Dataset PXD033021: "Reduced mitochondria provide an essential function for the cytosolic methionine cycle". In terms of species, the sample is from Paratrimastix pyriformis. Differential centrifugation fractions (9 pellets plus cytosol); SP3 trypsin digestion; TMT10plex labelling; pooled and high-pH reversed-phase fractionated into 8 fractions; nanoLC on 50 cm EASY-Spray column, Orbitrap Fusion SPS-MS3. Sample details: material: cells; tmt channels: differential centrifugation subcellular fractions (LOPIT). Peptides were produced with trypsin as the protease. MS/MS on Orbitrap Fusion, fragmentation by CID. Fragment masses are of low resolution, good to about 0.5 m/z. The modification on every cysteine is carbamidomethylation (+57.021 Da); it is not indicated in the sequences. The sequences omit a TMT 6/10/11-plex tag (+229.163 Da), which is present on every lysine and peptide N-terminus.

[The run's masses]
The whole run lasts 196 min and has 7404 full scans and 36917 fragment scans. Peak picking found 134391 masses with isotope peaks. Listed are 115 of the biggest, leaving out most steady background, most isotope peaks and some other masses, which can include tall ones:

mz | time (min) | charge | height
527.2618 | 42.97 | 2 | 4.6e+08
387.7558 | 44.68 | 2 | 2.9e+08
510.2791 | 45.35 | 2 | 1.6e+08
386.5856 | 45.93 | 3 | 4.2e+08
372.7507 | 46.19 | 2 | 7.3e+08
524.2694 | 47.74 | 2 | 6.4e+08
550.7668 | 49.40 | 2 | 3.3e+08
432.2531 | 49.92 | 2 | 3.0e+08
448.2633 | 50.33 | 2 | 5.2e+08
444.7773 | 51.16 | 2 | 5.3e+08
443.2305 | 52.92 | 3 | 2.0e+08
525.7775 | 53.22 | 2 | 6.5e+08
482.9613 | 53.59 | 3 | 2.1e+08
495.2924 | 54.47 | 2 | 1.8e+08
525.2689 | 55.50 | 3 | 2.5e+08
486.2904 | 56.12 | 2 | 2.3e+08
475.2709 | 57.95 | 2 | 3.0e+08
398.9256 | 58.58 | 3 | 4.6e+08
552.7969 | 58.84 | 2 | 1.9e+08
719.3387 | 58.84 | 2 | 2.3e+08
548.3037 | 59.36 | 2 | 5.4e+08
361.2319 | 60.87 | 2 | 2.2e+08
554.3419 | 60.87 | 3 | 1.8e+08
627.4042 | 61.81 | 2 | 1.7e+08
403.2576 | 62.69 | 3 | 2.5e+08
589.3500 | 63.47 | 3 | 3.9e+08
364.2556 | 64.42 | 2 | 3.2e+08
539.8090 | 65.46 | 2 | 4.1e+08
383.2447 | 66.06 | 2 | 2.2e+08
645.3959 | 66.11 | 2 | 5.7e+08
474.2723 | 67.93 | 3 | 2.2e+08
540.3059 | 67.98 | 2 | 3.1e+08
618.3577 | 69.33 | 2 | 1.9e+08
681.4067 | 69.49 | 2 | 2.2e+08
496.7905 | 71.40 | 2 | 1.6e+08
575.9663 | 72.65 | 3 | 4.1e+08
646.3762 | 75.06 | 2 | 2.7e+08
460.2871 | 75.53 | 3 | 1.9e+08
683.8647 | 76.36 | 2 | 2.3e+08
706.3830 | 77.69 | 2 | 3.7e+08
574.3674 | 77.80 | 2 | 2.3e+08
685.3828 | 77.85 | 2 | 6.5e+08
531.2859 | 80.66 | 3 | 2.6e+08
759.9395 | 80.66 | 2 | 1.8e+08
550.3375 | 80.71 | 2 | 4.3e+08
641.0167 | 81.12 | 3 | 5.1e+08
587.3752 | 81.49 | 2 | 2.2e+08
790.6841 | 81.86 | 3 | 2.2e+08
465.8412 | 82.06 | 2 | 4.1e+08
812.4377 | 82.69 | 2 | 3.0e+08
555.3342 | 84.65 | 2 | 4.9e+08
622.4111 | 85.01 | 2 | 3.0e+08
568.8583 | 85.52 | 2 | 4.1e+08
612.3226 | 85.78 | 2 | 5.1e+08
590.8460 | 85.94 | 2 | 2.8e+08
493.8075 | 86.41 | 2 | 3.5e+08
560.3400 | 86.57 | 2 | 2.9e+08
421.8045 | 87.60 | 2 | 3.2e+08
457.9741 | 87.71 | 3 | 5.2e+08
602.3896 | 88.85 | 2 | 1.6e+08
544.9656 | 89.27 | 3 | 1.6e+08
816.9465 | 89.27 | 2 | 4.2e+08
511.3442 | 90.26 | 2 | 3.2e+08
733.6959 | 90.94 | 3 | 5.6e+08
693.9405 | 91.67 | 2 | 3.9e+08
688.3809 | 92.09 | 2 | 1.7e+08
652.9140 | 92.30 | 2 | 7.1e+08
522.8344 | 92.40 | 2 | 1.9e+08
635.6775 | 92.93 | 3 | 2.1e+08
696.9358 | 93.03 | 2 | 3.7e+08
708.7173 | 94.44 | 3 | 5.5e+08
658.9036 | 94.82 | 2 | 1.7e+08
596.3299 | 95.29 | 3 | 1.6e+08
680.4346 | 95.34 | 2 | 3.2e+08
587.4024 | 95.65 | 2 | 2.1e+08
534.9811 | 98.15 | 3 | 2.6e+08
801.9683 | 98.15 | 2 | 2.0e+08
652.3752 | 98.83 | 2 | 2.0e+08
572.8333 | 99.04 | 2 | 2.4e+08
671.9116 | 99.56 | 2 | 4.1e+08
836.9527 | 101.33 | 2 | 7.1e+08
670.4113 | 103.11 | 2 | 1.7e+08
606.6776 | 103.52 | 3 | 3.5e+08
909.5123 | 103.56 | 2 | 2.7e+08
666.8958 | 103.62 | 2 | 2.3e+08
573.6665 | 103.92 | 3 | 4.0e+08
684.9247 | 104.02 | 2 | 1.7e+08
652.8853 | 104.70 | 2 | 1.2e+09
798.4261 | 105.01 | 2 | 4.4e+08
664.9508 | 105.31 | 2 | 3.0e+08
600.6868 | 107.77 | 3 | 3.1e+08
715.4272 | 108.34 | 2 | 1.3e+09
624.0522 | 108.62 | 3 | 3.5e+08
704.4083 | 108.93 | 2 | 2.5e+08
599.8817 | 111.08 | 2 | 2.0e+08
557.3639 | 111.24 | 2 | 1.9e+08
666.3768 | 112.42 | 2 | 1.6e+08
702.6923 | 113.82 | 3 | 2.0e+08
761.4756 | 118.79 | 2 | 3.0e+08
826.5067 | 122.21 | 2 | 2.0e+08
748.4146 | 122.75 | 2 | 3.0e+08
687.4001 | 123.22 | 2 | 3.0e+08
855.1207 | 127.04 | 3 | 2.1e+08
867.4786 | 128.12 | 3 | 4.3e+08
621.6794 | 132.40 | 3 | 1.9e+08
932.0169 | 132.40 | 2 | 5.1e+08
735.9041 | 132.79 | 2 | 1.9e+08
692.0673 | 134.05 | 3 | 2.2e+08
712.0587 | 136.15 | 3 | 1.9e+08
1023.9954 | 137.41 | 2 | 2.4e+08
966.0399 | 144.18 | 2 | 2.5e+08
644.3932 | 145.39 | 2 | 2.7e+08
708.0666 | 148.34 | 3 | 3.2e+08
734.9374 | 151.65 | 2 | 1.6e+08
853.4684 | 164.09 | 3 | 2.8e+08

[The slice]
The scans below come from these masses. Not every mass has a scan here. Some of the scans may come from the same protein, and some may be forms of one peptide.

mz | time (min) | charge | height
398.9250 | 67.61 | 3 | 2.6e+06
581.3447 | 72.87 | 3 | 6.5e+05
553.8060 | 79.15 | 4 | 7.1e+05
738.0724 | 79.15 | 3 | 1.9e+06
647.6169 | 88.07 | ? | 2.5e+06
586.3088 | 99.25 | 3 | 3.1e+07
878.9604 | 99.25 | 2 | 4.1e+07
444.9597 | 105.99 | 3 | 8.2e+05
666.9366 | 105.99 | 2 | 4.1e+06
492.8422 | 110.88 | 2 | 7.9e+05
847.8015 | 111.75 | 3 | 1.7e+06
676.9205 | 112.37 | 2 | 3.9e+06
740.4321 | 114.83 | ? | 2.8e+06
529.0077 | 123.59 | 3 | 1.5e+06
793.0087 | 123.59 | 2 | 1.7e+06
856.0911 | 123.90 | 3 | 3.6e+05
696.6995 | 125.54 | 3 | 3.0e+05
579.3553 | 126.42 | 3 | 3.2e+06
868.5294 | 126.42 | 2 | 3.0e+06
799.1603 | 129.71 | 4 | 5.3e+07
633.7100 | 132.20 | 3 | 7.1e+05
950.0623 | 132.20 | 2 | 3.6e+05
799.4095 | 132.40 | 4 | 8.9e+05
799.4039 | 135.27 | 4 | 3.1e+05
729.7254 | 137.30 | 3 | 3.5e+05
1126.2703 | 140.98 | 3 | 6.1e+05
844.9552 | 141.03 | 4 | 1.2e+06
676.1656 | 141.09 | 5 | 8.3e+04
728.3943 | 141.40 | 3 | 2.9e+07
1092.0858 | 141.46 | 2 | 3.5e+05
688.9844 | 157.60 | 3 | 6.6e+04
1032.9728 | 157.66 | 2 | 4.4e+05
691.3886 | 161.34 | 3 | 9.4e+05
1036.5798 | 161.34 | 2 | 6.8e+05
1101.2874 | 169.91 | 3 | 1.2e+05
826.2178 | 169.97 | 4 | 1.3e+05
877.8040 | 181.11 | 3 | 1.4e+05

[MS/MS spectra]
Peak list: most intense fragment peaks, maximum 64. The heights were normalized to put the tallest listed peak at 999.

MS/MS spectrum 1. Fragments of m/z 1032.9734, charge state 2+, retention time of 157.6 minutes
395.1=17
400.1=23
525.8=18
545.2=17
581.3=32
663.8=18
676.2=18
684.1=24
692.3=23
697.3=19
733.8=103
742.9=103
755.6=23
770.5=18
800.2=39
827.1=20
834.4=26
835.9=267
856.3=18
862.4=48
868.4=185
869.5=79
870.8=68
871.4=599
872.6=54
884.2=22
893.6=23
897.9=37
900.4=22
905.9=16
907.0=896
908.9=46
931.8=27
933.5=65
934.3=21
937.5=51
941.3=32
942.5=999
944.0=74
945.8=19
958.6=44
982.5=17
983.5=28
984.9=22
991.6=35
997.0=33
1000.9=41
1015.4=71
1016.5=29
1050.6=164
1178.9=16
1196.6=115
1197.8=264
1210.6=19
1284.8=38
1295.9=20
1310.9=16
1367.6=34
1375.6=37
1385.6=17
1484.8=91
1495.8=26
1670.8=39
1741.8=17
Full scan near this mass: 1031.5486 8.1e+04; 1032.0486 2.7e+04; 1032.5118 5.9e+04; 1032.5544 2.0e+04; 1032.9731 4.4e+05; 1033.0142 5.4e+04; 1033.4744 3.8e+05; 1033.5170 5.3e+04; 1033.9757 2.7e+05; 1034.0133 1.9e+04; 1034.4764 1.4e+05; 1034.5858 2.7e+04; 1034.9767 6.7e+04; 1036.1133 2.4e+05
Fragment ions: 581.3 y6 | 868.4 y9 | 869.5 y9 iso1 | 937.5 b5 | 1050.6 b6 | 1197.8 b7 | 1367.6 b9-H2O | 1484.8 b10 | 1670.8 b12
Potential peptides: {"WCSCNIFSTVDAAAAY": "fairly high"}

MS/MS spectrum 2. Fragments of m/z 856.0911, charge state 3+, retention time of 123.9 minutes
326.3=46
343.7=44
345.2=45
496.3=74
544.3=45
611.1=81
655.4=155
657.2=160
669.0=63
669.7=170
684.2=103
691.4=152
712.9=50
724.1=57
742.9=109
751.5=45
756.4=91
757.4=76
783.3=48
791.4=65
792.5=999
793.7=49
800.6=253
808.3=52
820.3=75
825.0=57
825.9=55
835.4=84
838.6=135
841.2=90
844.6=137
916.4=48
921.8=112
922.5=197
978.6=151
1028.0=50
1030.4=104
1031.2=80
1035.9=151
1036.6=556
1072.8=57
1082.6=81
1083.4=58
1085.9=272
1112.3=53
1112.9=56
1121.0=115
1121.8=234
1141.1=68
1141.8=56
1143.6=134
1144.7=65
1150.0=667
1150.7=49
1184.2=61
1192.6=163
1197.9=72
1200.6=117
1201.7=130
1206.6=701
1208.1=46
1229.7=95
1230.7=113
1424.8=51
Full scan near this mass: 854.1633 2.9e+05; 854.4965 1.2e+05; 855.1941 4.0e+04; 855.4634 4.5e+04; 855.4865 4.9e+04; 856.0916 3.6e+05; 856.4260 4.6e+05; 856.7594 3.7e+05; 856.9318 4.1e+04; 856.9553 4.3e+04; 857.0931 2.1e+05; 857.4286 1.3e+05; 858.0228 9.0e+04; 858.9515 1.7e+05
Fragment ions: 326.3 y3 | 345.2 b1 | 496.3 y5 | 544.3 b3 | 611.1 y6 | 657.2 b4 | 669.7 b10++ | 684.2 y12++ | 742.9 b11++ | 756.4 b5 | 791.4 b12-H2O++ | 800.6 b12++ | 835.4 y8-H2O | 916.4 b6 | 921.8 b14++ | 978.6 b15++ | 1030.4 b7 | 1031.2 b7 iso1 | 1035.9 b16++ | 1082.6 y10 | 1083.4 y10 iso1 | 1085.9 b17++ | 1121.0 b18++ | 1143.6 b8 | 1144.7 b8 iso1 | 1150.0 b19++ | 1200.6 b9 | 1229.7 y11
Potential peptides: {"DQAIVCNIGHFDNEIDVAGLH": "high"}

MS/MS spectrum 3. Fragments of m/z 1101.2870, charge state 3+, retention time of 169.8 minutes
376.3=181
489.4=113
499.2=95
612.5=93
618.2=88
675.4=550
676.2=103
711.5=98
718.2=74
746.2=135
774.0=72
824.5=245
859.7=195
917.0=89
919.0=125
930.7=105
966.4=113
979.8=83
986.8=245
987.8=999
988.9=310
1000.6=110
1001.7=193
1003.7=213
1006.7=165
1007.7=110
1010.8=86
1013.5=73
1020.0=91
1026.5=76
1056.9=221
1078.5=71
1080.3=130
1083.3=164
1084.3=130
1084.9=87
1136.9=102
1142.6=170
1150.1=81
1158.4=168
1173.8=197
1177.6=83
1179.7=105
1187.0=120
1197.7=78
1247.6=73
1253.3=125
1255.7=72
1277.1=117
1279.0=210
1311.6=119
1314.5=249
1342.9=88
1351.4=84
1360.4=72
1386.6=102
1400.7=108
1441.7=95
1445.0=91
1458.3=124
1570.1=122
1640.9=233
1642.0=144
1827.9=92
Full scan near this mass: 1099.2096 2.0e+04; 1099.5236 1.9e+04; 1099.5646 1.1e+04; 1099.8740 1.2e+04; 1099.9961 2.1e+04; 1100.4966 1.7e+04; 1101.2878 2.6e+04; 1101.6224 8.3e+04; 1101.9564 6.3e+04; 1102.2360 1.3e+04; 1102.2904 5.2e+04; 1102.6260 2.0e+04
Fragment ions: 376.3 y1 | 489.4 y2 | 612.5 b4 | 618.2 y3 | 675.4 y4 | 676.2 y4 iso1 | 711.5 b5 | 824.5 b6 | 859.7 y6 | 930.7 y7 | 987.8 b7 | 988.9 b7 iso1 | 1006.7 b17-H2O++ | 1158.4 y20++ | 1173.8 y9 | 1177.6 b20-H2O++ | 1187.0 b20++ | 1255.7 y10-NH3 | 1279.0 b22++ | 1314.5 b23++ | 1342.9 b24++ | 1445.0 y12
Potential peptides: {"TLPAVLYPPINSQAYTAVNEALAGELK": "high"}

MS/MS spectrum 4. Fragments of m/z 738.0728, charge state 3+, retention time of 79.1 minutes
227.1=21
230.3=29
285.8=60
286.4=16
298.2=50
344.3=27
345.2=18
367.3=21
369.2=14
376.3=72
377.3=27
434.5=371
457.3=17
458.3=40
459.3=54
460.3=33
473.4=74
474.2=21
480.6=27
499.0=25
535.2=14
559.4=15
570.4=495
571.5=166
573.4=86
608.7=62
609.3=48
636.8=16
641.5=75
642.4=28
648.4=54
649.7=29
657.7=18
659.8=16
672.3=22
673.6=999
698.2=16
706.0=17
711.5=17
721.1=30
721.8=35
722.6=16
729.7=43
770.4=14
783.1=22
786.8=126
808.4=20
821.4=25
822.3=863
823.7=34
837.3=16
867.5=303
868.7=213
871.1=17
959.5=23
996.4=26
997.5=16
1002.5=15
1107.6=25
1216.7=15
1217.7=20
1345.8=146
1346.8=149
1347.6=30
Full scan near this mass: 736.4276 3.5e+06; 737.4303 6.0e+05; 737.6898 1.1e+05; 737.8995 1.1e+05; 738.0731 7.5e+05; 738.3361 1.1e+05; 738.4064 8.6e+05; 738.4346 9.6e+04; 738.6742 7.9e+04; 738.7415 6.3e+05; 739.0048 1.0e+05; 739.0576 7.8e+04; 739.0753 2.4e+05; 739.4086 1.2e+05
Fragment ions: 285.8 y3++ | 367.3 b1 | 376.3 y1 | 434.5 y6++ | 473.4 y2 | 474.2 y2 iso1 | 499.0 y7++ | 570.4 y3 | 571.5 y3 iso1 | 573.4 b9++ | 641.5 y4 | 642.4 y4 iso1 | 648.4 b4 | 673.6 b11++ | 721.8 b12++ | 783.1 y13++ | 786.8 b13++ | 822.3 b14++ | 867.5 y6 | 868.7 y6 iso1 | 959.5 b7 | 1216.7 b10 | 1345.8 b11 | 1346.8 b11 iso1
Potential peptides: {"HPALPVDGEAEPEAPPK": "high"}

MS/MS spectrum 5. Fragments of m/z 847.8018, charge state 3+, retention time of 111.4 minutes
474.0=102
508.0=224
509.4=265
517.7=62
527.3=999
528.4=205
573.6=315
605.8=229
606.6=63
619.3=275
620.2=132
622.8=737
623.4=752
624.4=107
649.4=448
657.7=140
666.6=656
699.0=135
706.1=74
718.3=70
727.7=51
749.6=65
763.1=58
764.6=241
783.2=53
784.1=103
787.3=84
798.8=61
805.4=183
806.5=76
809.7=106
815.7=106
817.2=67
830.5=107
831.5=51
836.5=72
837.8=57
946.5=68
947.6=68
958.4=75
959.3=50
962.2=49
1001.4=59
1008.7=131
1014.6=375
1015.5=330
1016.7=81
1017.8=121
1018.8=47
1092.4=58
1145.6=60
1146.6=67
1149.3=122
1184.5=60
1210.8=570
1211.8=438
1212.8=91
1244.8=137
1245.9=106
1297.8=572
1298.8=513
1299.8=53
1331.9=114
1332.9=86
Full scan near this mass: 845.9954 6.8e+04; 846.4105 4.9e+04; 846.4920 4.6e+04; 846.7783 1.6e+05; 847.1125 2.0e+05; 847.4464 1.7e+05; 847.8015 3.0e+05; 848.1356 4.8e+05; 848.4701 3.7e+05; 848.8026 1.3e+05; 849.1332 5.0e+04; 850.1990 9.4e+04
Fragment ions: 474.0 b7++ | 508.0 y10++ | 509.4 b3-H2O | 527.3 b3 | 528.4 b3 iso1 | 573.6 b9++ | 605.8 y12++ | 649.4 y13++ | 657.7 b11-H2O++ | 666.6 b11++ | 699.0 y14++ | 706.1 b12-H2O++ | 763.1 y15++ | 764.6 b13++ | 946.5 b7 | 1014.6 y10 | 1017.8 b8 | 1018.8 b8 iso1 | 1092.4 b20++ | 1145.6 b9 | 1210.8 y12 | 1211.8 y12 iso1 | 1244.8 b10 | 1245.9 b10 iso1 | 1297.8 y13 | 1298.8 y13 iso1 | 1331.9 b11 | 1332.9 b11 iso1
Potential peptides: {"SPLPPPQAQVSPVPADETAALAR": "fairly high"}

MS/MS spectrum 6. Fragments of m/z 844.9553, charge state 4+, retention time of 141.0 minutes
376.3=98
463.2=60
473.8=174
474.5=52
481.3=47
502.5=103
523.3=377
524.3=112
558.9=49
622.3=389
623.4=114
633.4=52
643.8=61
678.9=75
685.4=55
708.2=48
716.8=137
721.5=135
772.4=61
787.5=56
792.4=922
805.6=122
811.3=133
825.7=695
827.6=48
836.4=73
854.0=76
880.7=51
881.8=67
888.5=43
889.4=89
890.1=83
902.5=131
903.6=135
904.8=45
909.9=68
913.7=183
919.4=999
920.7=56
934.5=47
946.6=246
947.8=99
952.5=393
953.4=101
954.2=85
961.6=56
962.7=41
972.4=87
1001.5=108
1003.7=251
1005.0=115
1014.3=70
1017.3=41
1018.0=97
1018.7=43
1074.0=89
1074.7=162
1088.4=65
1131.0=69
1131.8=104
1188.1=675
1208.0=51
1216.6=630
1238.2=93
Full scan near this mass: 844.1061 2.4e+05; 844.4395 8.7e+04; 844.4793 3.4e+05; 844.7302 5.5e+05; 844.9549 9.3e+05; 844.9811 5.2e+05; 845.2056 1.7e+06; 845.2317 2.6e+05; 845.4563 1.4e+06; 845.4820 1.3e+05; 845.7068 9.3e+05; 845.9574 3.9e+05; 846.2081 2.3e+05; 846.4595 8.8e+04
Fragment ions: 376.3 y1 | 473.8 y6++ | 502.5 y7++ | 523.3 y2 | 524.3 y2 iso1 | 558.9 y8++ | 622.3 y3 | 623.4 y3 iso1 | 643.8 b9++ | 721.5 y4 | 772.4 b11++ | 854.0 b12++ | 889.4 b13++ | 946.6 y6 | 947.8 y6 iso1 | 1003.7 y7 | 1018.0 b15++ | 1074.0 b16++ | 1131.0 b17++
Potential peptides: {"ENIEYHSALEQYAQQLNLGPQVVFK": "high"}

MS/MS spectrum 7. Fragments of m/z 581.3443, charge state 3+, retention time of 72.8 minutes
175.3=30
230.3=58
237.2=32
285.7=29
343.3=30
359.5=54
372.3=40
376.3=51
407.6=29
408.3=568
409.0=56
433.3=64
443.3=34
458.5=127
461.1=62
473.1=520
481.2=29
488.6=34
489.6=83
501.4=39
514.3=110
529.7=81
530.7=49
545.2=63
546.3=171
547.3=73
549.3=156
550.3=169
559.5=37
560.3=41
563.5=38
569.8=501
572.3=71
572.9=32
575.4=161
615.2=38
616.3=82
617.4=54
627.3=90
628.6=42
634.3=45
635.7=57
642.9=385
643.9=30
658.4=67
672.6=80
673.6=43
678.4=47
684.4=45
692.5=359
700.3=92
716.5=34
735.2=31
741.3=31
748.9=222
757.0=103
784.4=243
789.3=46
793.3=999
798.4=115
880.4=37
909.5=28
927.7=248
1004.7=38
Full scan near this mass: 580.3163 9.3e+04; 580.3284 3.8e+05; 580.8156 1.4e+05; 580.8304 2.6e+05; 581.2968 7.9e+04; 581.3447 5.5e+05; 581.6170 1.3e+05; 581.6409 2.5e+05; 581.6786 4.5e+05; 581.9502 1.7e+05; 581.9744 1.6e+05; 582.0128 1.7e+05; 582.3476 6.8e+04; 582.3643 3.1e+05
Fragment ions: 175.3 y1 | 343.3 b1 | 359.5 y3 | 408.3 b3++ | 458.5 y4 | 473.1 b4++ | 529.7 b6++ | 569.8 b7-H2O++ or b7-NH3++ | 575.4 precursor-H2O+++ | 642.9 b8++ | 672.6 a2 | 684.4 y6 | 692.5 b9++ | 700.3 y11++ or b2 | 748.9 b10++ | 784.4 b11++ | 798.4 y8 | 927.7 y9 or b4-NH3
Potential peptides: {"LKDEGGPEVIAR": "high"}

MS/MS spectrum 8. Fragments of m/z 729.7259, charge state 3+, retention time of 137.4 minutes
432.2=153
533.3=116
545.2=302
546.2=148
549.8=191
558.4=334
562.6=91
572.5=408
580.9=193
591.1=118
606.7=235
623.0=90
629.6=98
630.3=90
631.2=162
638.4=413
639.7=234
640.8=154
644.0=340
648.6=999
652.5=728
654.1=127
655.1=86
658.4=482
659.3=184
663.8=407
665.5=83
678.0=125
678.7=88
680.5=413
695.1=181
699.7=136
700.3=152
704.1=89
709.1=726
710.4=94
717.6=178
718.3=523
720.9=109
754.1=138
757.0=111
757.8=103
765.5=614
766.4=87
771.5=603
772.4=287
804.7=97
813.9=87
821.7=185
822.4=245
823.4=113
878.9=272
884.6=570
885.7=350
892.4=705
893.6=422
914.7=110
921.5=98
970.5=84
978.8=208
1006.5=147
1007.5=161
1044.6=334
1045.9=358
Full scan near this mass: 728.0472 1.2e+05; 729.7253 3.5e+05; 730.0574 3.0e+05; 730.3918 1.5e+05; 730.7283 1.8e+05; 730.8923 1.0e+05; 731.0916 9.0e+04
Fragment ions: 432.2 y4 | 533.3 b2 | 545.2 y5 | 572.5 b7++ | 648.6 y11++ | 652.5 b8++ | 658.4 y6 | 659.3 y6 iso1 | 680.5 b3 | 709.1 b9++ | 765.5 b10++ | 771.5 y7 | 772.4 y7 iso1 | 884.6 y8 or y15++ | 892.4 b5 | 978.8 b14++ | 1006.5 b6 | 1007.5 b15++ | 1044.6 y9
Potential peptides: {"W[Trp->Kynurenin]IFPDNHCIILLAEGR": "fairly high"}

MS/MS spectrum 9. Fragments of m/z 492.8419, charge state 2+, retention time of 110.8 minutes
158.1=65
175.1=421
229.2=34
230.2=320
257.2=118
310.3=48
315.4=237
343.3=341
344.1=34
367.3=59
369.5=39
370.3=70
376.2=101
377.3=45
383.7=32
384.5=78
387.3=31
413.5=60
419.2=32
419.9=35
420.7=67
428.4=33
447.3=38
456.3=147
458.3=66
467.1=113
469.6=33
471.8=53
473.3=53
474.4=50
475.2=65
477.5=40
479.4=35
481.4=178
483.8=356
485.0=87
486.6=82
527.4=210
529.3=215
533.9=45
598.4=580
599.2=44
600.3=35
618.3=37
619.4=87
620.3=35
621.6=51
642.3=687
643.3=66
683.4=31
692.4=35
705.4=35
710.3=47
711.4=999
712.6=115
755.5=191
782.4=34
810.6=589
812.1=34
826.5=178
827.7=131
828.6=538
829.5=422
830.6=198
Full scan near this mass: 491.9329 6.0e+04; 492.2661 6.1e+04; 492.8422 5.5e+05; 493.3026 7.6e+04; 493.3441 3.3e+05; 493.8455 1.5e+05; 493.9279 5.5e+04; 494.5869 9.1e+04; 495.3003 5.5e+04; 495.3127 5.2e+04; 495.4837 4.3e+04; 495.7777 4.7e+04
Fragment ions: 158.1 y1-NH3 | 175.1 y1 | 257.2 y2-NH3 | 343.3 b1 | 387.3 y3 | 456.3 b2 | 458.3 y4 | 483.8 precursor-H2O++ | 527.4 b3 | 529.3 y5 | 598.4 b4 | 599.2 b4 iso1 | 642.3 y6 | 643.3 y6 iso1 | 711.4 b5 | 712.6 b5 iso1 | 810.6 b6
Potential peptides: {"ILAALVR": "fairly high", "LLAALVR": "very low"}

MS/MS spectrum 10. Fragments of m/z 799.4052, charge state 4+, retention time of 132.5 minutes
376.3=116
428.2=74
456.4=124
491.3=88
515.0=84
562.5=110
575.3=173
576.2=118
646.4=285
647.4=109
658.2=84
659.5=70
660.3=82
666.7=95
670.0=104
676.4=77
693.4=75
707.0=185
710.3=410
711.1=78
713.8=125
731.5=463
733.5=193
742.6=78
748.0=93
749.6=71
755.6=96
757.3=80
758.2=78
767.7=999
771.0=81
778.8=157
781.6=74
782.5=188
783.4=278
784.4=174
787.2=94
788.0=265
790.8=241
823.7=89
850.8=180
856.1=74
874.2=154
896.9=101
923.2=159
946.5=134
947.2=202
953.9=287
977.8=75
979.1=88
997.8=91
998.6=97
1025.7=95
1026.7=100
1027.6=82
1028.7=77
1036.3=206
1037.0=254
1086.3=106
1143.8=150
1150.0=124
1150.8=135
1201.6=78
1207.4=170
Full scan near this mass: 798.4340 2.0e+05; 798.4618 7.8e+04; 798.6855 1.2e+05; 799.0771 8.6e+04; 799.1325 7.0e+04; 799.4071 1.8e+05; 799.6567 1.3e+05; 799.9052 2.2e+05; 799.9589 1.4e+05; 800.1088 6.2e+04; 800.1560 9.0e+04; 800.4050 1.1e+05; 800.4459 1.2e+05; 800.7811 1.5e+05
Relative to scan 2, the neutral mass is about 628.34 Da heavier. Recurring here: that scan's b10++, b17++ and b19++.
Fragment ions: 428.2 y4 | 456.4 b2-H2O | 562.5 y11++ | 575.3 y5 | 646.4 y6 | 647.4 y6 iso1 | 658.2 b4 | 670.0 b10++ | 676.4 y13++ | 757.3 b5 | 783.4 y7 | 784.4 y7 iso1 | 979.1 b15++ | 997.8 y18++ | 1086.3 b17++ | 1150.0 b19++ | 1201.6 b9
Potential peptides: {"DQ[Deamidated]AIVCNIGHFDNEIDVAGLHAFPGVR": "medium", "DQAIVCN[Deamidated]IGHFDNEIDVAGLHAFPGVR": "very low"}

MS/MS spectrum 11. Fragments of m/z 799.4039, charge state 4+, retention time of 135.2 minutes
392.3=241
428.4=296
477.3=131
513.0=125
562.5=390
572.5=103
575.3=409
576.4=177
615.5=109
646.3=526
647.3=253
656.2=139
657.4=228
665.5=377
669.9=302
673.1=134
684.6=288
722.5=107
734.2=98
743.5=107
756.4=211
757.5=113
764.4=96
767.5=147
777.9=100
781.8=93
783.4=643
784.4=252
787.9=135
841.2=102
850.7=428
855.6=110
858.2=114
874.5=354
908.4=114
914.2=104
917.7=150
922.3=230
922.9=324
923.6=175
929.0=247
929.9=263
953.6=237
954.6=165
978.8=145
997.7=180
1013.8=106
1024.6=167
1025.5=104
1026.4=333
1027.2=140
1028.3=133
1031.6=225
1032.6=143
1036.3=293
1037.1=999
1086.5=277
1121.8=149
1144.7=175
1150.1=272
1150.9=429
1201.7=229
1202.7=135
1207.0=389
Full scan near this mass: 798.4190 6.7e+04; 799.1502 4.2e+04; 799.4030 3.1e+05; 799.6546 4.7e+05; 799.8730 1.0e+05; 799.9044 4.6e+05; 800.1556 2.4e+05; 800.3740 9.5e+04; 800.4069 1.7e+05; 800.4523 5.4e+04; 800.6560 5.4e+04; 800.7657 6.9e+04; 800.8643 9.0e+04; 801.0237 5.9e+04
Relative to scan 2, this peptide measures about 628.34 Da heavier. Shared peaks include scan 2's b4, b5, b10++ and b19++.
Fragment ions: 428.4 y4 | 513.0 y10++ | 562.5 y11++ | 575.3 y5 | 576.4 y5 iso1 | 646.3 y6 | 647.3 y6 iso1 | 657.4 b4 | 665.5 y18+++ | 669.9 b10++ | 684.6 y19+++ | 743.5 b11++ | 756.4 b5 | 757.5 b5 iso1 | 783.4 y7 | 784.4 y7 iso1 | 850.7 b21+++ | 855.6 y16++ | 858.2 b13++ | 874.5 b22+++ | 908.4 y25+++ | 929.0 y17++ | 953.6 y9 | 954.6 y9 iso1 | 997.7 y18++ | 1024.6 y10 | 1025.5 y10 iso1 | 1026.4 y19++ | 1031.6 b7 | 1032.6 b7 iso1 | 1121.8 b18++ | 1144.7 b8 | 1150.1 b19++ | 1201.7 b9 | 1202.7 b9 iso1 | 1207.0 b20++
Potential peptides: {"DQAIVCN[Deamidated]IGHFDNEIDVAGLHAFPGVR": "fairly high", "DQ[Deamidated]AIVCNIGHFDNEIDVAGLHAFPGVR": "very low"}

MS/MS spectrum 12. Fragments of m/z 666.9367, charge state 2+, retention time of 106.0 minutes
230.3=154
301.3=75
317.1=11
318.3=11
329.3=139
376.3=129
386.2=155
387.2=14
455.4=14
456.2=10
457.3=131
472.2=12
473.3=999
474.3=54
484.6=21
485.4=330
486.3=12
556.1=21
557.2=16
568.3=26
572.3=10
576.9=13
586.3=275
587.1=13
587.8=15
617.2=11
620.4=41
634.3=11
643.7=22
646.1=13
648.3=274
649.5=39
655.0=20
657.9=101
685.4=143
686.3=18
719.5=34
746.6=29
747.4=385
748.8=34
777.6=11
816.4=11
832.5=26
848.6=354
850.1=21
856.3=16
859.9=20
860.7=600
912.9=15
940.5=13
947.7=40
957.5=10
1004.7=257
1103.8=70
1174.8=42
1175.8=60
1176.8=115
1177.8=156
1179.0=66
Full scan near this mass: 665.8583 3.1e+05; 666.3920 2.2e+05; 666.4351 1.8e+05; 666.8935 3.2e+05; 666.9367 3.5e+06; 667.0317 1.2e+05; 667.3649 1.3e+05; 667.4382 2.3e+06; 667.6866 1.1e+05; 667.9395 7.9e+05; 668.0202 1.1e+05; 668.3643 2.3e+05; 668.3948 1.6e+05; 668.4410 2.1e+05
Fragment ions: 301.3 a1 | 329.3 b1 | 376.3 y1 | 386.2 b2 | 387.2 b2 iso1 | 457.3 a3 | 473.3 y2 | 485.4 b3 | 486.3 b3 iso1 | 568.3 y3-H2O | 586.3 y3 | 587.1 y3 iso1 | 620.4 a4 | 648.3 b4 | 649.5 b4 iso1 | 657.9 precursor-H2O++ | 685.4 y4 | 686.3 y4 iso1 | 719.5 a5 | 747.4 b5 | 832.5 a6 | 848.6 y5 | 860.7 b6 | 947.7 y6 | 1004.7 y7
Potential peptides: {"VGVYVLPK": "high"}

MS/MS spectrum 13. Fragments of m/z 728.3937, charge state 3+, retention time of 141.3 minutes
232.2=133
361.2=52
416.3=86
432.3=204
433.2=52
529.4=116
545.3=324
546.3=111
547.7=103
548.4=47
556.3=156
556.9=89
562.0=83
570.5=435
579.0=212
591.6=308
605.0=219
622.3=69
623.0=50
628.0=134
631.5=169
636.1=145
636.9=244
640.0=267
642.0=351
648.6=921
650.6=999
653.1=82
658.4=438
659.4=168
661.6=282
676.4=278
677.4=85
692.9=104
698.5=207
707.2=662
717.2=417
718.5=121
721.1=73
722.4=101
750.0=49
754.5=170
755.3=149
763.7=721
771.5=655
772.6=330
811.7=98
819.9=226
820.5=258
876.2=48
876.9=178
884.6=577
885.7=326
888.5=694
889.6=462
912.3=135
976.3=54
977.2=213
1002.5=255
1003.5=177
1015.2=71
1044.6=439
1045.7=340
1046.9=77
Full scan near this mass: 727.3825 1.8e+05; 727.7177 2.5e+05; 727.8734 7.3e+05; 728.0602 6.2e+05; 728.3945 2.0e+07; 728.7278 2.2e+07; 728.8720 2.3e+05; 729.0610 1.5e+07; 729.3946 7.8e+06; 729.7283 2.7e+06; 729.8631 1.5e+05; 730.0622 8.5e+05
Relative to scan 8, this peptide measures about 4.00 Da lighter. The peaks in common include that scan's y4, y5, y6, y7, y9 and y11++. Shifted by that mass, divided by the ion's charge: that scan's b2 to 529.4, b3 to 676.4, b5 to 888.5, b6 to 1002.5, b7++ to 570.5.
Fragment ions: 232.2 y2 | 361.2 y3 | 416.3 b1 | 432.3 y4 | 433.2 y4 iso1 | 529.4 b2 | 545.3 y5 | 546.3 y5 iso1 | 570.5 b7++ | 591.6 y10++ | 648.6 y11++ | 650.6 b8++ | 658.4 y6 | 659.4 y6 iso1 | 676.4 b3 | 677.4 b3 iso1 | 707.2 b9++ | 722.4 precursor-H2O+++ | 754.5 y13++ or b10-H2O++ | 763.7 b10++ | 771.5 y7 | 772.6 y7 iso1 | 819.9 b11++ | 884.6 y15++ or y8 | 888.5 b5 | 889.6 b5 iso1 | 912.3 b13++ | 1002.5 b6 | 1003.5 b6 iso1 | 1044.6 y9 | 1045.7 y9 iso1
Potential peptides: {"WIFPDNHCIILLAEGR": "high"}

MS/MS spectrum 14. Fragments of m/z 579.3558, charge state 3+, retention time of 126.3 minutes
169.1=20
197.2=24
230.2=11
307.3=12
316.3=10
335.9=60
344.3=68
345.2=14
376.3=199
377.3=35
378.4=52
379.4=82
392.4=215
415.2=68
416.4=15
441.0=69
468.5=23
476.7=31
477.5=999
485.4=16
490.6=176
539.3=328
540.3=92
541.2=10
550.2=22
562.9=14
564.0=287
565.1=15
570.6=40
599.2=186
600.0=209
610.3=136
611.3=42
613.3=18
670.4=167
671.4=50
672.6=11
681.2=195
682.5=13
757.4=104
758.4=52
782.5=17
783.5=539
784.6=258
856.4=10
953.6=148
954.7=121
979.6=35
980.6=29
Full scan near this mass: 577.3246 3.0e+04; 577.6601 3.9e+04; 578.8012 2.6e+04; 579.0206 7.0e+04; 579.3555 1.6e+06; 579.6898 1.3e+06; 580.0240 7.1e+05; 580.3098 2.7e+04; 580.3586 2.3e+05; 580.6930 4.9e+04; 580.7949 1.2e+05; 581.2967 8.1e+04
Fragment ions: 376.3 y1 | 377.3 y1 iso1 | 379.4 y4++ | 392.4 b6++ | 441.0 b7++ | 477.5 y6++ | 490.6 b8++ | 539.3 y2 | 540.3 y2 iso1 | 564.0 b9++ | 599.2 b10++ | 610.3 y3 | 611.3 y3 iso1 | 613.3 b4 | 670.4 b5 | 671.4 b5 iso1 | 681.2 b11++ | 757.4 y4 | 758.4 y4 iso1 | 783.5 b6 | 784.6 b6 iso1 | 953.6 y6 | 979.6 b8
Potential peptides: {"IAAQGIPVFAYK": "high"}

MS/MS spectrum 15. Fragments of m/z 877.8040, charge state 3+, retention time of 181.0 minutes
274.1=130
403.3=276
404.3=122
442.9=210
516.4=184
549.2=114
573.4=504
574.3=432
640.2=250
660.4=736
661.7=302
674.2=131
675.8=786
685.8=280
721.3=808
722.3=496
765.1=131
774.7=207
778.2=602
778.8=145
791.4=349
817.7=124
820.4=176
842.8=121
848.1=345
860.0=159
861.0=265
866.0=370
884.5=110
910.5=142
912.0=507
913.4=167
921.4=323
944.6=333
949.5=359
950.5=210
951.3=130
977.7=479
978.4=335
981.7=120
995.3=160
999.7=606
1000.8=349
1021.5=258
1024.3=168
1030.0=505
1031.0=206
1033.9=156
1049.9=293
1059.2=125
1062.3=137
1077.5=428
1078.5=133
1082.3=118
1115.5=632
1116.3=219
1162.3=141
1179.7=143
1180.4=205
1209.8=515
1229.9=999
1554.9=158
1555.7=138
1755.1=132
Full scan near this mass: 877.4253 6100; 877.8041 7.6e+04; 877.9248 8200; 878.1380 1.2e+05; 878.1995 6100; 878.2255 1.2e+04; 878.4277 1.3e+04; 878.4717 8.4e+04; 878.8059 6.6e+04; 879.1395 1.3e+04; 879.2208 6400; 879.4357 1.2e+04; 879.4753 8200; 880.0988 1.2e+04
Fragment ions: -
Potential peptides: not identified

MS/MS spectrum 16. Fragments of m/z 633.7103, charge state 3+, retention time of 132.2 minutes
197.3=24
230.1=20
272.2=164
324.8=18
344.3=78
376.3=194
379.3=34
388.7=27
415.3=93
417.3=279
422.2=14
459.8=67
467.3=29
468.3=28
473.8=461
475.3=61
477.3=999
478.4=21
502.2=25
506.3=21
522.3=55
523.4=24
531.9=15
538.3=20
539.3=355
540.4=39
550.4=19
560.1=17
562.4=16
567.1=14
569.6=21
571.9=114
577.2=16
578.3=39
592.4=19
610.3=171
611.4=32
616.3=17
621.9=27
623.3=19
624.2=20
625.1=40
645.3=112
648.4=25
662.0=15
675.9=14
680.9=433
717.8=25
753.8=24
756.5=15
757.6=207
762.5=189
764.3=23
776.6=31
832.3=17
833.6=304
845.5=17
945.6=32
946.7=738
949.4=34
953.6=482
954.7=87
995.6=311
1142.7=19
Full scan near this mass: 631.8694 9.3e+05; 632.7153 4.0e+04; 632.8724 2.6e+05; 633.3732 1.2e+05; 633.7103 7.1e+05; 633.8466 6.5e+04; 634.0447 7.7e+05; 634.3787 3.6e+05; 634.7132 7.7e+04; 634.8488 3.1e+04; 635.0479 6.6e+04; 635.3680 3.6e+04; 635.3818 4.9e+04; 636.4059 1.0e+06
Compared with scan 14, this peptide measures about 163.06 Da heavier. Recurring here: scan 14's y1, y2, y3, y4, y4++, y6 and y6++. Moved by the same mass, divided by the ion's charge: that scan's b4 to 776.6 (b5 here), b5 to 833.6 (b6 here), b6 to 946.7 (b7 here), b6++ to 473.8 (b7++ here), b8 to 1142.7 (b9 here).
Fragment ions: 376.3 y1 | 379.3 y4++ | 417.3 b6++ | 473.8 b7++ | 477.3 y6++ | 506.3 b2 | 539.3 y2 | 540.4 y2 iso1 | 571.9 b9++ | 610.3 y3 | 611.4 y3 iso1 | 645.3 b10++ | 648.4 b4 | 680.9 b11++ | 757.6 y4 | 762.5 b12++ | 776.6 b5 | 833.6 b6 | 946.7 b7 | 953.6 y6 | 954.7 y6 iso1 | 1142.7 b9
Potential peptides: {"YIAAQGIPVFAYK": "high"}

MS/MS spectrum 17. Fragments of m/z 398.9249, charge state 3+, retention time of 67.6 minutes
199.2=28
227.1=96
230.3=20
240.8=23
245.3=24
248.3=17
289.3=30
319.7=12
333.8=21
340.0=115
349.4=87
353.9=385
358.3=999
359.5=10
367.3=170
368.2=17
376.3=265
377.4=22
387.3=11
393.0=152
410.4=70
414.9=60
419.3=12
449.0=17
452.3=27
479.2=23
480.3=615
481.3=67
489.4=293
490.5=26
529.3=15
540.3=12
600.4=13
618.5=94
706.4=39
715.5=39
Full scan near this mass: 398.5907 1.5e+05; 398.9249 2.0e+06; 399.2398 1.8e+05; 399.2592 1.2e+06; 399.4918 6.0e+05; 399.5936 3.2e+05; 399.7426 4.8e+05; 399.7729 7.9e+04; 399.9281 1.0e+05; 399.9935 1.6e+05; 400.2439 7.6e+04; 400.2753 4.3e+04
Fragment ions: -
Potential peptides: unidentified

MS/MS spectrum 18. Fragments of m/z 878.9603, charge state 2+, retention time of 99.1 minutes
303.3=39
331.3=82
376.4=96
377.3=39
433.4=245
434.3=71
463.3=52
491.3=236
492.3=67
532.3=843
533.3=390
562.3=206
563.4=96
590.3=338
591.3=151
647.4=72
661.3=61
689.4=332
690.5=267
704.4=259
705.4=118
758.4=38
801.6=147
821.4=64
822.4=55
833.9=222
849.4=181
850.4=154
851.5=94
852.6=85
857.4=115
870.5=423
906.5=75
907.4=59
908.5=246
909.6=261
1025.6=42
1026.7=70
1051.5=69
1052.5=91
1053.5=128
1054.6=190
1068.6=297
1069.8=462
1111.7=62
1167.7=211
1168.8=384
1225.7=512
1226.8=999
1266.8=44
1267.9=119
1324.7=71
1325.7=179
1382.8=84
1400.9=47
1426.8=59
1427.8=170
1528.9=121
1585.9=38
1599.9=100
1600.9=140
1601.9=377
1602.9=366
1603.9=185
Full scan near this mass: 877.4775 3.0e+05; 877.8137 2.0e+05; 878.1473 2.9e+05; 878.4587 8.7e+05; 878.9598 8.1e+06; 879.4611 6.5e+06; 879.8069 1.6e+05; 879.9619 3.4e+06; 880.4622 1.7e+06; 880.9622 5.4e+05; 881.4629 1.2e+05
Fragment ions: 303.3 a1 | 331.3 b1 | 376.4 y1 | 433.4 y2 | 434.3 y2 iso1 | 463.3 a2 | 491.3 b2 | 492.3 b2 iso1 | 532.3 y3 | 533.3 y3 iso1 | 562.3 a3 | 590.3 b3 | 591.3 b3 iso1 | 647.4 y4 | 661.3 a4 | 689.4 b4 | 704.4 y5 | 705.4 y5 iso1 | 821.4 a5 | 849.4 b5 | 906.5 b6 | 908.5 y7 | 1025.6 a7 | 1051.5 y8-NH3 | 1053.5 b7 | 1068.6 y8 | 1167.7 y9 | 1225.7 b9 | 1266.8 y10 | 1324.7 b10 | 1426.8 y11
Potential peptides: {"TCVVCGFGDVGK": "high"}

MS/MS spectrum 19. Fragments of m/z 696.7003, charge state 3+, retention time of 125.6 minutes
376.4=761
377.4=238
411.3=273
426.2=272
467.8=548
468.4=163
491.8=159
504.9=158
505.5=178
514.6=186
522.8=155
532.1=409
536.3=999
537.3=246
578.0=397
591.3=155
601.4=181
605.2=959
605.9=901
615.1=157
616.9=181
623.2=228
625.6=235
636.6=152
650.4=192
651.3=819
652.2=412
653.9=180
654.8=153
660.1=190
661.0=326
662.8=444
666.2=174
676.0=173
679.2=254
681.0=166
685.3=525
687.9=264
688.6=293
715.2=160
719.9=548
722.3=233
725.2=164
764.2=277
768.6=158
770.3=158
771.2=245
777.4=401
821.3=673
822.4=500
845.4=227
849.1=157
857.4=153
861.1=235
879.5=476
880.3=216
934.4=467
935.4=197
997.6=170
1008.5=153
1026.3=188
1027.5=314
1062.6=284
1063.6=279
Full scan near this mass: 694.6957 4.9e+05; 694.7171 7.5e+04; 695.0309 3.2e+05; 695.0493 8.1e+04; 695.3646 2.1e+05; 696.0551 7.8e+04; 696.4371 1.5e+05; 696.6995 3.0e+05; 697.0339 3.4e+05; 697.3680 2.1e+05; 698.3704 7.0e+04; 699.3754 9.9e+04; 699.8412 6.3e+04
Fragment ions: 376.4 y1 | 377.4 y1 iso1 | 467.8 b7++ | 532.1 b8++ | 536.3 y2 | 578.0 y7++ | 605.2 b9++ | 651.3 y3 | 652.2 y3 iso1 | 662.8 b10++ | 764.2 y4 | 821.3 b6 | 879.5 y5 | 880.3 y5 iso1 | 934.4 b7 | 935.4 b7 iso1 | 1008.5 y6-H2O | 1026.3 y6 | 1062.6 b8
Potential peptides: {"FSTQGALQFDLDCK": "high"}

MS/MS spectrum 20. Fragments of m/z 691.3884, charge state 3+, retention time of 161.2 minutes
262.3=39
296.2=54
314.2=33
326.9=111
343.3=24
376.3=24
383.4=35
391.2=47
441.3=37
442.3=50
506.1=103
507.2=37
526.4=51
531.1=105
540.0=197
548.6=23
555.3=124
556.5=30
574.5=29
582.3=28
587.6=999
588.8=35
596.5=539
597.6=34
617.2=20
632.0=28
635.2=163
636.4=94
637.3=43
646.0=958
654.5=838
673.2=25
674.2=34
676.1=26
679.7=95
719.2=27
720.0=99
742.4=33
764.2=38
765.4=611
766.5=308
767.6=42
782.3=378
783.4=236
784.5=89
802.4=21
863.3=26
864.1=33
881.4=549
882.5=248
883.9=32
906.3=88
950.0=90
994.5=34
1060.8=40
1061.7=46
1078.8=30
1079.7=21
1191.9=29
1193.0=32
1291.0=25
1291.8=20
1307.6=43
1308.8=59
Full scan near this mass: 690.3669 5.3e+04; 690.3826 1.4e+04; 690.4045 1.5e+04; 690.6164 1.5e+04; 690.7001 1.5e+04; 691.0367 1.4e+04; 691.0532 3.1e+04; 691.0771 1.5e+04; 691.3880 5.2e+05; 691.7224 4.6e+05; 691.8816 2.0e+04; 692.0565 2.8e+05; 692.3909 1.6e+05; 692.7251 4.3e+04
Fragment ions: 326.9 b4++ | 343.3 b1 | 391.2 y3 | 442.3 b2 | 506.1 y4 | 507.2 y4 iso1 | 540.0 b8++ | 555.3 b3 | 556.5 b3 iso1 | 587.6 b9-H2O++ | 596.5 b9++ | 617.2 y5-H2O | 635.2 y5 | 646.0 b10++ | 654.5 y11++ | 764.2 y6-H2O | 765.4 b5 | 766.5 b5 iso1 | 782.3 y6 | 783.4 y6 iso1 | 863.3 y7-H2O | 881.4 y7 | 882.5 y7 iso1 | 906.3 b14++ | 994.5 y8 | 1307.6 y11
Potential peptides: {"LVLPIPDTIVFEDESR": "high"}

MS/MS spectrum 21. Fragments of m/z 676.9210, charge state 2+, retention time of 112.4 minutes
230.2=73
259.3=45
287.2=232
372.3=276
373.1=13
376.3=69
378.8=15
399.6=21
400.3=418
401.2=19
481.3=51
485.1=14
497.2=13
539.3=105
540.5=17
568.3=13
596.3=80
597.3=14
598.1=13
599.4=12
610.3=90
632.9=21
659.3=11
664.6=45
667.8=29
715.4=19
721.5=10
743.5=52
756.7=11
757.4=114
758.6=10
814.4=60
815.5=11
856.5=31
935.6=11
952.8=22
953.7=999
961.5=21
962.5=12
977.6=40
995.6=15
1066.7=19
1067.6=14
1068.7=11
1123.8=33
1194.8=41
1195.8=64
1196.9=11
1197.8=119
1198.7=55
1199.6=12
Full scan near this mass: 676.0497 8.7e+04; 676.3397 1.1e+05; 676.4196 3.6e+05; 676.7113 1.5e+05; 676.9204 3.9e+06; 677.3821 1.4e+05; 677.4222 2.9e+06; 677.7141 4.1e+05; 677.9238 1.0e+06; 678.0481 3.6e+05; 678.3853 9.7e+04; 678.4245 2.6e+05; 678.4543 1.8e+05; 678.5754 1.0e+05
Against scan 14, this peptide measures about 383.22 Da lighter. Shared peaks include that scan's y1, y2, y3, y4 and y6. Moved by the same mass: scan 14's b5 to 287.2 (b1 here), b6 to 400.3 (b2 here), b8 to 596.3 (b4 here).
Fragment ions: 259.3 a1 | 287.2 b1 | 372.3 a2 | 376.3 y1 | 400.3 b2 | 401.2 b2 iso1 | 539.3 y2 | 540.5 y2 iso1 | 596.3 b4 | 597.3 b4 iso1 | 610.3 y3 | 743.5 b5 | 757.4 y4 | 758.6 y4 iso1 | 814.4 b6 | 815.5 b6 iso1 | 856.5 y5 | 953.7 y6 | 977.6 b7
Potential peptides: {"GIPVFAYK": "high"}

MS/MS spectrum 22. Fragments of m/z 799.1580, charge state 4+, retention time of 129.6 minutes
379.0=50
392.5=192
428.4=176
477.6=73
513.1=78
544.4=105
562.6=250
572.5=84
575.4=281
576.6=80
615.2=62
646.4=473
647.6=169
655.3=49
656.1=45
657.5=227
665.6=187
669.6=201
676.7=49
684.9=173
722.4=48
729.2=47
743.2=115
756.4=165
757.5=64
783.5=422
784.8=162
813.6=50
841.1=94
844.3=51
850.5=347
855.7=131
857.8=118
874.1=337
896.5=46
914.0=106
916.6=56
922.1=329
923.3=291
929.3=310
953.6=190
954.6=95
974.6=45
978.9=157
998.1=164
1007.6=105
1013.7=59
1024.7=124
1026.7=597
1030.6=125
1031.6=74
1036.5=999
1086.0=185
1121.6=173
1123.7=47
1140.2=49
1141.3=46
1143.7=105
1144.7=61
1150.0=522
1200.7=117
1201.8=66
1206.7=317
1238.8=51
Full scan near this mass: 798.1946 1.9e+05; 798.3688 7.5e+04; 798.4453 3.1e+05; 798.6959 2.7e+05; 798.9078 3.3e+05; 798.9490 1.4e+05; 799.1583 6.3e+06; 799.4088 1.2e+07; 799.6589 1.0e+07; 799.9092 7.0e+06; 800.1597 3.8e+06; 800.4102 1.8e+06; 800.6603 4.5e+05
Compared with scan 11, the neutral mass is about 0.98 Da lighter. Shared peaks include that scan's y6, y7, y9, y10, y11++, y16++, y17++ and y18+++.
Fragment ions: 392.5 y7++ | 428.4 y4 | 544.4 b3 | 562.6 y11++ | 572.5 b8++ | 575.4 y5 | 576.6 y5 iso1 | 646.4 y6 | 647.6 y6 iso1 | 657.5 b4 | 665.6 y18+++ | 669.6 b10++ | 676.7 y13++ | 743.2 b11++ | 756.4 b5 | 757.5 b5 iso1 | 783.5 y7 | 850.5 b21+++ | 855.7 y16++ | 857.8 b13++ | 874.1 b22+++ | 896.5 y8 | 916.6 b6 | 922.1 b14++ | 929.3 y17++ | 953.6 y9 | 954.6 y9 iso1 | 978.9 b15++ | 1007.6 y10-NH3 or b26+++ | 1024.7 y10 | 1030.6 b7 | 1031.6 b7 iso1 | 1086.0 b17++ | 1123.7 y11 | 1143.7 b8 | 1144.7 b8 iso1 | 1150.0 b19++ | 1200.7 b9 | 1201.8 b9 iso1 | 1238.8 y12
Potential peptides: {"DQAIVCNIGHFDNEIDVAGLHAFPGVR": "high"}

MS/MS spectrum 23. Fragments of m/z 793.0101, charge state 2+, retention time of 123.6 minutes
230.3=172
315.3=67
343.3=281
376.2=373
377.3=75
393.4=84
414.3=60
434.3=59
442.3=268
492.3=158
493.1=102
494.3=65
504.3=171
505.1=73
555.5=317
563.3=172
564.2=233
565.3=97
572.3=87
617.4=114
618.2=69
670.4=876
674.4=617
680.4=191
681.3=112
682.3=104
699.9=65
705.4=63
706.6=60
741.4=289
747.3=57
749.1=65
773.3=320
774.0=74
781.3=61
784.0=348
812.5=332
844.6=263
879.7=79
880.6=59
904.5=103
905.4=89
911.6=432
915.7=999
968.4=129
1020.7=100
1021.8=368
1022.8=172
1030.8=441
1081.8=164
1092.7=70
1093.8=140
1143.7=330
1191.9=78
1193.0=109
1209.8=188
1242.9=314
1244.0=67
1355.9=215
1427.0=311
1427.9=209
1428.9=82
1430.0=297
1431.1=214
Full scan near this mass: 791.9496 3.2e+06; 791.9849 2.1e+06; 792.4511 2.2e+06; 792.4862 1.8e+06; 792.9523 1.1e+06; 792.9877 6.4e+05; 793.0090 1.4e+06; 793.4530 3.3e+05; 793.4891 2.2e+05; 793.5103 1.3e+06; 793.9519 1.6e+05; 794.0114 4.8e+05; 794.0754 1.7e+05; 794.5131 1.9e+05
Fragment ions: 315.3 a1 | 343.3 b1 | 376.2 y1 | 377.3 y1 iso1 | 414.3 a2 | 442.3 b2 | 504.3 y2 | 505.1 y2 iso1 | 555.5 b3 | 563.3 y9-H2O++ | 572.3 y9++ | 617.4 y3 | 670.4 b4 | 674.4 y4 | 741.4 b5 | 773.3 y5 | 784.0 precursor-H2O++ | 812.5 b6 | 844.6 y6 | 911.6 b7 | 915.7 y7 | 1030.8 y8 | 1081.8 b9 | 1143.7 y9 | 1191.9 b10-H2O | 1209.8 b10 | 1242.9 y10 | 1244.0 y10 iso1
Potential peptides: {"LVIDAAVGLQK": "high"}

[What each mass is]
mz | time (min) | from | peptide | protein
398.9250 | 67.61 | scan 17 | unassigned | -
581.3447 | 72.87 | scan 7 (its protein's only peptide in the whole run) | LKDEGGPEVIAR | MJ1316 RNA cyclic group end recognition domain-containing protein (A0ABQ8UPW9) (rests on one peptide)
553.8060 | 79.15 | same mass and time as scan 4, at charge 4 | HPALPVDGEAEPEAPPK | Alpha-1,3/1,6-mannosyltransferase ALG2 (A0ABQ8UMC4)
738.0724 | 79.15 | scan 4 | HPALPVDGEAEPEAPPK | Alpha-1,3/1,6-mannosyltransferase ALG2 (A0ABQ8UMC4)
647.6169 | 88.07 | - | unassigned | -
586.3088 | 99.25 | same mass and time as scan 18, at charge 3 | TCVVCGFGDVGK | Adenosylhomocysteinase (A0ABQ8UEP3)
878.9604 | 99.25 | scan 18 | TCVVCGFGDVGK | Adenosylhomocysteinase (A0ABQ8UEP3)
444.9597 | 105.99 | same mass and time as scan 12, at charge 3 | VGVYVLPK | Adenosylhomocysteinase (A0ABQ8UEP3)
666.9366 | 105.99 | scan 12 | VGVYVLPK | Adenosylhomocysteinase (A0ABQ8UEP3)
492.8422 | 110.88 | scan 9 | ILAALVR | Adenosylhomocysteinase (A0ABQ8UEP3)
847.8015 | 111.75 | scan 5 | SPLPPPQAQVSPVPADETAALAR | Alpha-1,3/1,6-mannosyltransferase ALG2 (A0ABQ8UMC4)
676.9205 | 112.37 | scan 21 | GIPVFAYK | Adenosylhomocysteinase (A0ABQ8UEP3)
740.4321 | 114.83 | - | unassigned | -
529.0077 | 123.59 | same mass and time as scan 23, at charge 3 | LVIDAAVGLQK | Alpha-1,3/1,6-mannosyltransferase ALG2 (A0ABQ8UMC4)
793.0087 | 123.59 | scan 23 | LVIDAAVGLQK | Alpha-1,3/1,6-mannosyltransferase ALG2 (A0ABQ8UMC4)
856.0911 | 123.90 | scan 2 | DQAIVCNIGHFDNEIDVAGLH | Adenosylhomocysteinase (A0ABQ8UEP3)
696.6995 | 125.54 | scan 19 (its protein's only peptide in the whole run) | FSTQGALQFDLDCK | Uncharacterized protein (A0ABQ8UJ48) (rests on one peptide)
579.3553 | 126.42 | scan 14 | IAAQGIPVFAYK | Adenosylhomocysteinase (A0ABQ8UEP3)
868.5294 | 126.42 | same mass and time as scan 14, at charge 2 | IAAQGIPVFAYK | Adenosylhomocysteinase (A0ABQ8UEP3)
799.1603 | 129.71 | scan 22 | DQAIVCNIGHFDNEIDVAGLHAFPGVR | Adenosylhomocysteinase (A0ABQ8UEP3)
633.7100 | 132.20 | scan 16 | YIAAQGIPVFAYK | Adenosylhomocysteinase (A0ABQ8UEP3)
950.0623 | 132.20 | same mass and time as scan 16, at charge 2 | YIAAQGIPVFAYK | Adenosylhomocysteinase (A0ABQ8UEP3)
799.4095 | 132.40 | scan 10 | DQ[Deamidated]AIVCNIGHFDNEIDVAGLHAFPGVR (site uncertain) | Adenosylhomocysteinase (A0ABQ8UEP3)
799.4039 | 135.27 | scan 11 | DQAIVCN[Deamidated]IGHFDNEIDVAGLHAFPGVR (site uncertain) | Adenosylhomocysteinase (A0ABQ8UEP3)
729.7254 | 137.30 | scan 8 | W[Trp->Kynurenin]IFPDNHCIILLAEGR | Adenosylhomocysteinase (A0ABQ8UEP3)
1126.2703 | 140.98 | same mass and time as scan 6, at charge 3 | ENIEYHSALEQYAQQLNLGPQVVFK | Alpha-1,3/1,6-mannosyltransferase ALG2 (A0ABQ8UMC4)
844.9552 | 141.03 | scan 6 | ENIEYHSALEQYAQQLNLGPQVVFK | Alpha-1,3/1,6-mannosyltransferase ALG2 (A0ABQ8UMC4)
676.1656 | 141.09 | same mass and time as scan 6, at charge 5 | ENIEYHSALEQYAQQLNLGPQVVFK | Alpha-1,3/1,6-mannosyltransferase ALG2 (A0ABQ8UMC4)
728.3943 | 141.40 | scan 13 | WIFPDNHCIILLAEGR | Adenosylhomocysteinase (A0ABQ8UEP3)
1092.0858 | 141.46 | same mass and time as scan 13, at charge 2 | WIFPDNHCIILLAEGR | Adenosylhomocysteinase (A0ABQ8UEP3)
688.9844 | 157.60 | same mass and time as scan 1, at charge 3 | WCSCNIFSTVDAAAAY | Adenosylhomocysteinase (A0ABQ8UEP3)
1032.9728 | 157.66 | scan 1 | WCSCNIFSTVDAAAAY | Adenosylhomocysteinase (A0ABQ8UEP3)
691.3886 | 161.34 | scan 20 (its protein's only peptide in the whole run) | LVLPIPDTIVFEDESR | Uncharacterized protein (A0ABQ8UEF8) (rests on one peptide)
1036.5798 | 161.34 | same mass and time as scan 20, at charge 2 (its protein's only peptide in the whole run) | LVLPIPDTIVFEDESR | Uncharacterized protein (A0ABQ8UEF8) (rests on one peptide)
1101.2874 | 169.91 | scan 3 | TLPAVLYPPINSQAYTAVNEALAGELK | Alpha-1,3/1,6-mannosyltransferase ALG2 (A0ABQ8UMC4)
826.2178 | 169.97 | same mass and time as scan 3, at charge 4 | TLPAVLYPPINSQAYTAVNEALAGELK | Alpha-1,3/1,6-mannosyltransferase ALG2 (A0ABQ8UMC4)
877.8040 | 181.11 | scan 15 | unassigned | -

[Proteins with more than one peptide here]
- Scans 1, 2, 8, 9, 10, 11, 12, 13, 14, 16, 18, 21 and 22: 10 peptides of Adenosylhomocysteinase (PAPYR_7721, A0ABQ8UEP3). These scans cover residues 74-101, 161-167, 249-260, 326-352, 363-378 and 415-422 of its 466 residues.
- Scans 3, 4, 5, 6 and 23: 5 peptides of Alpha-1,3/1,6-mannosyltransferase ALG2 (PAPYR_3343, A0ABQ8UMC4). These scans cover residues 18-28, 178-204, 272-296, 409-425 and 488-510 of its 555 residues.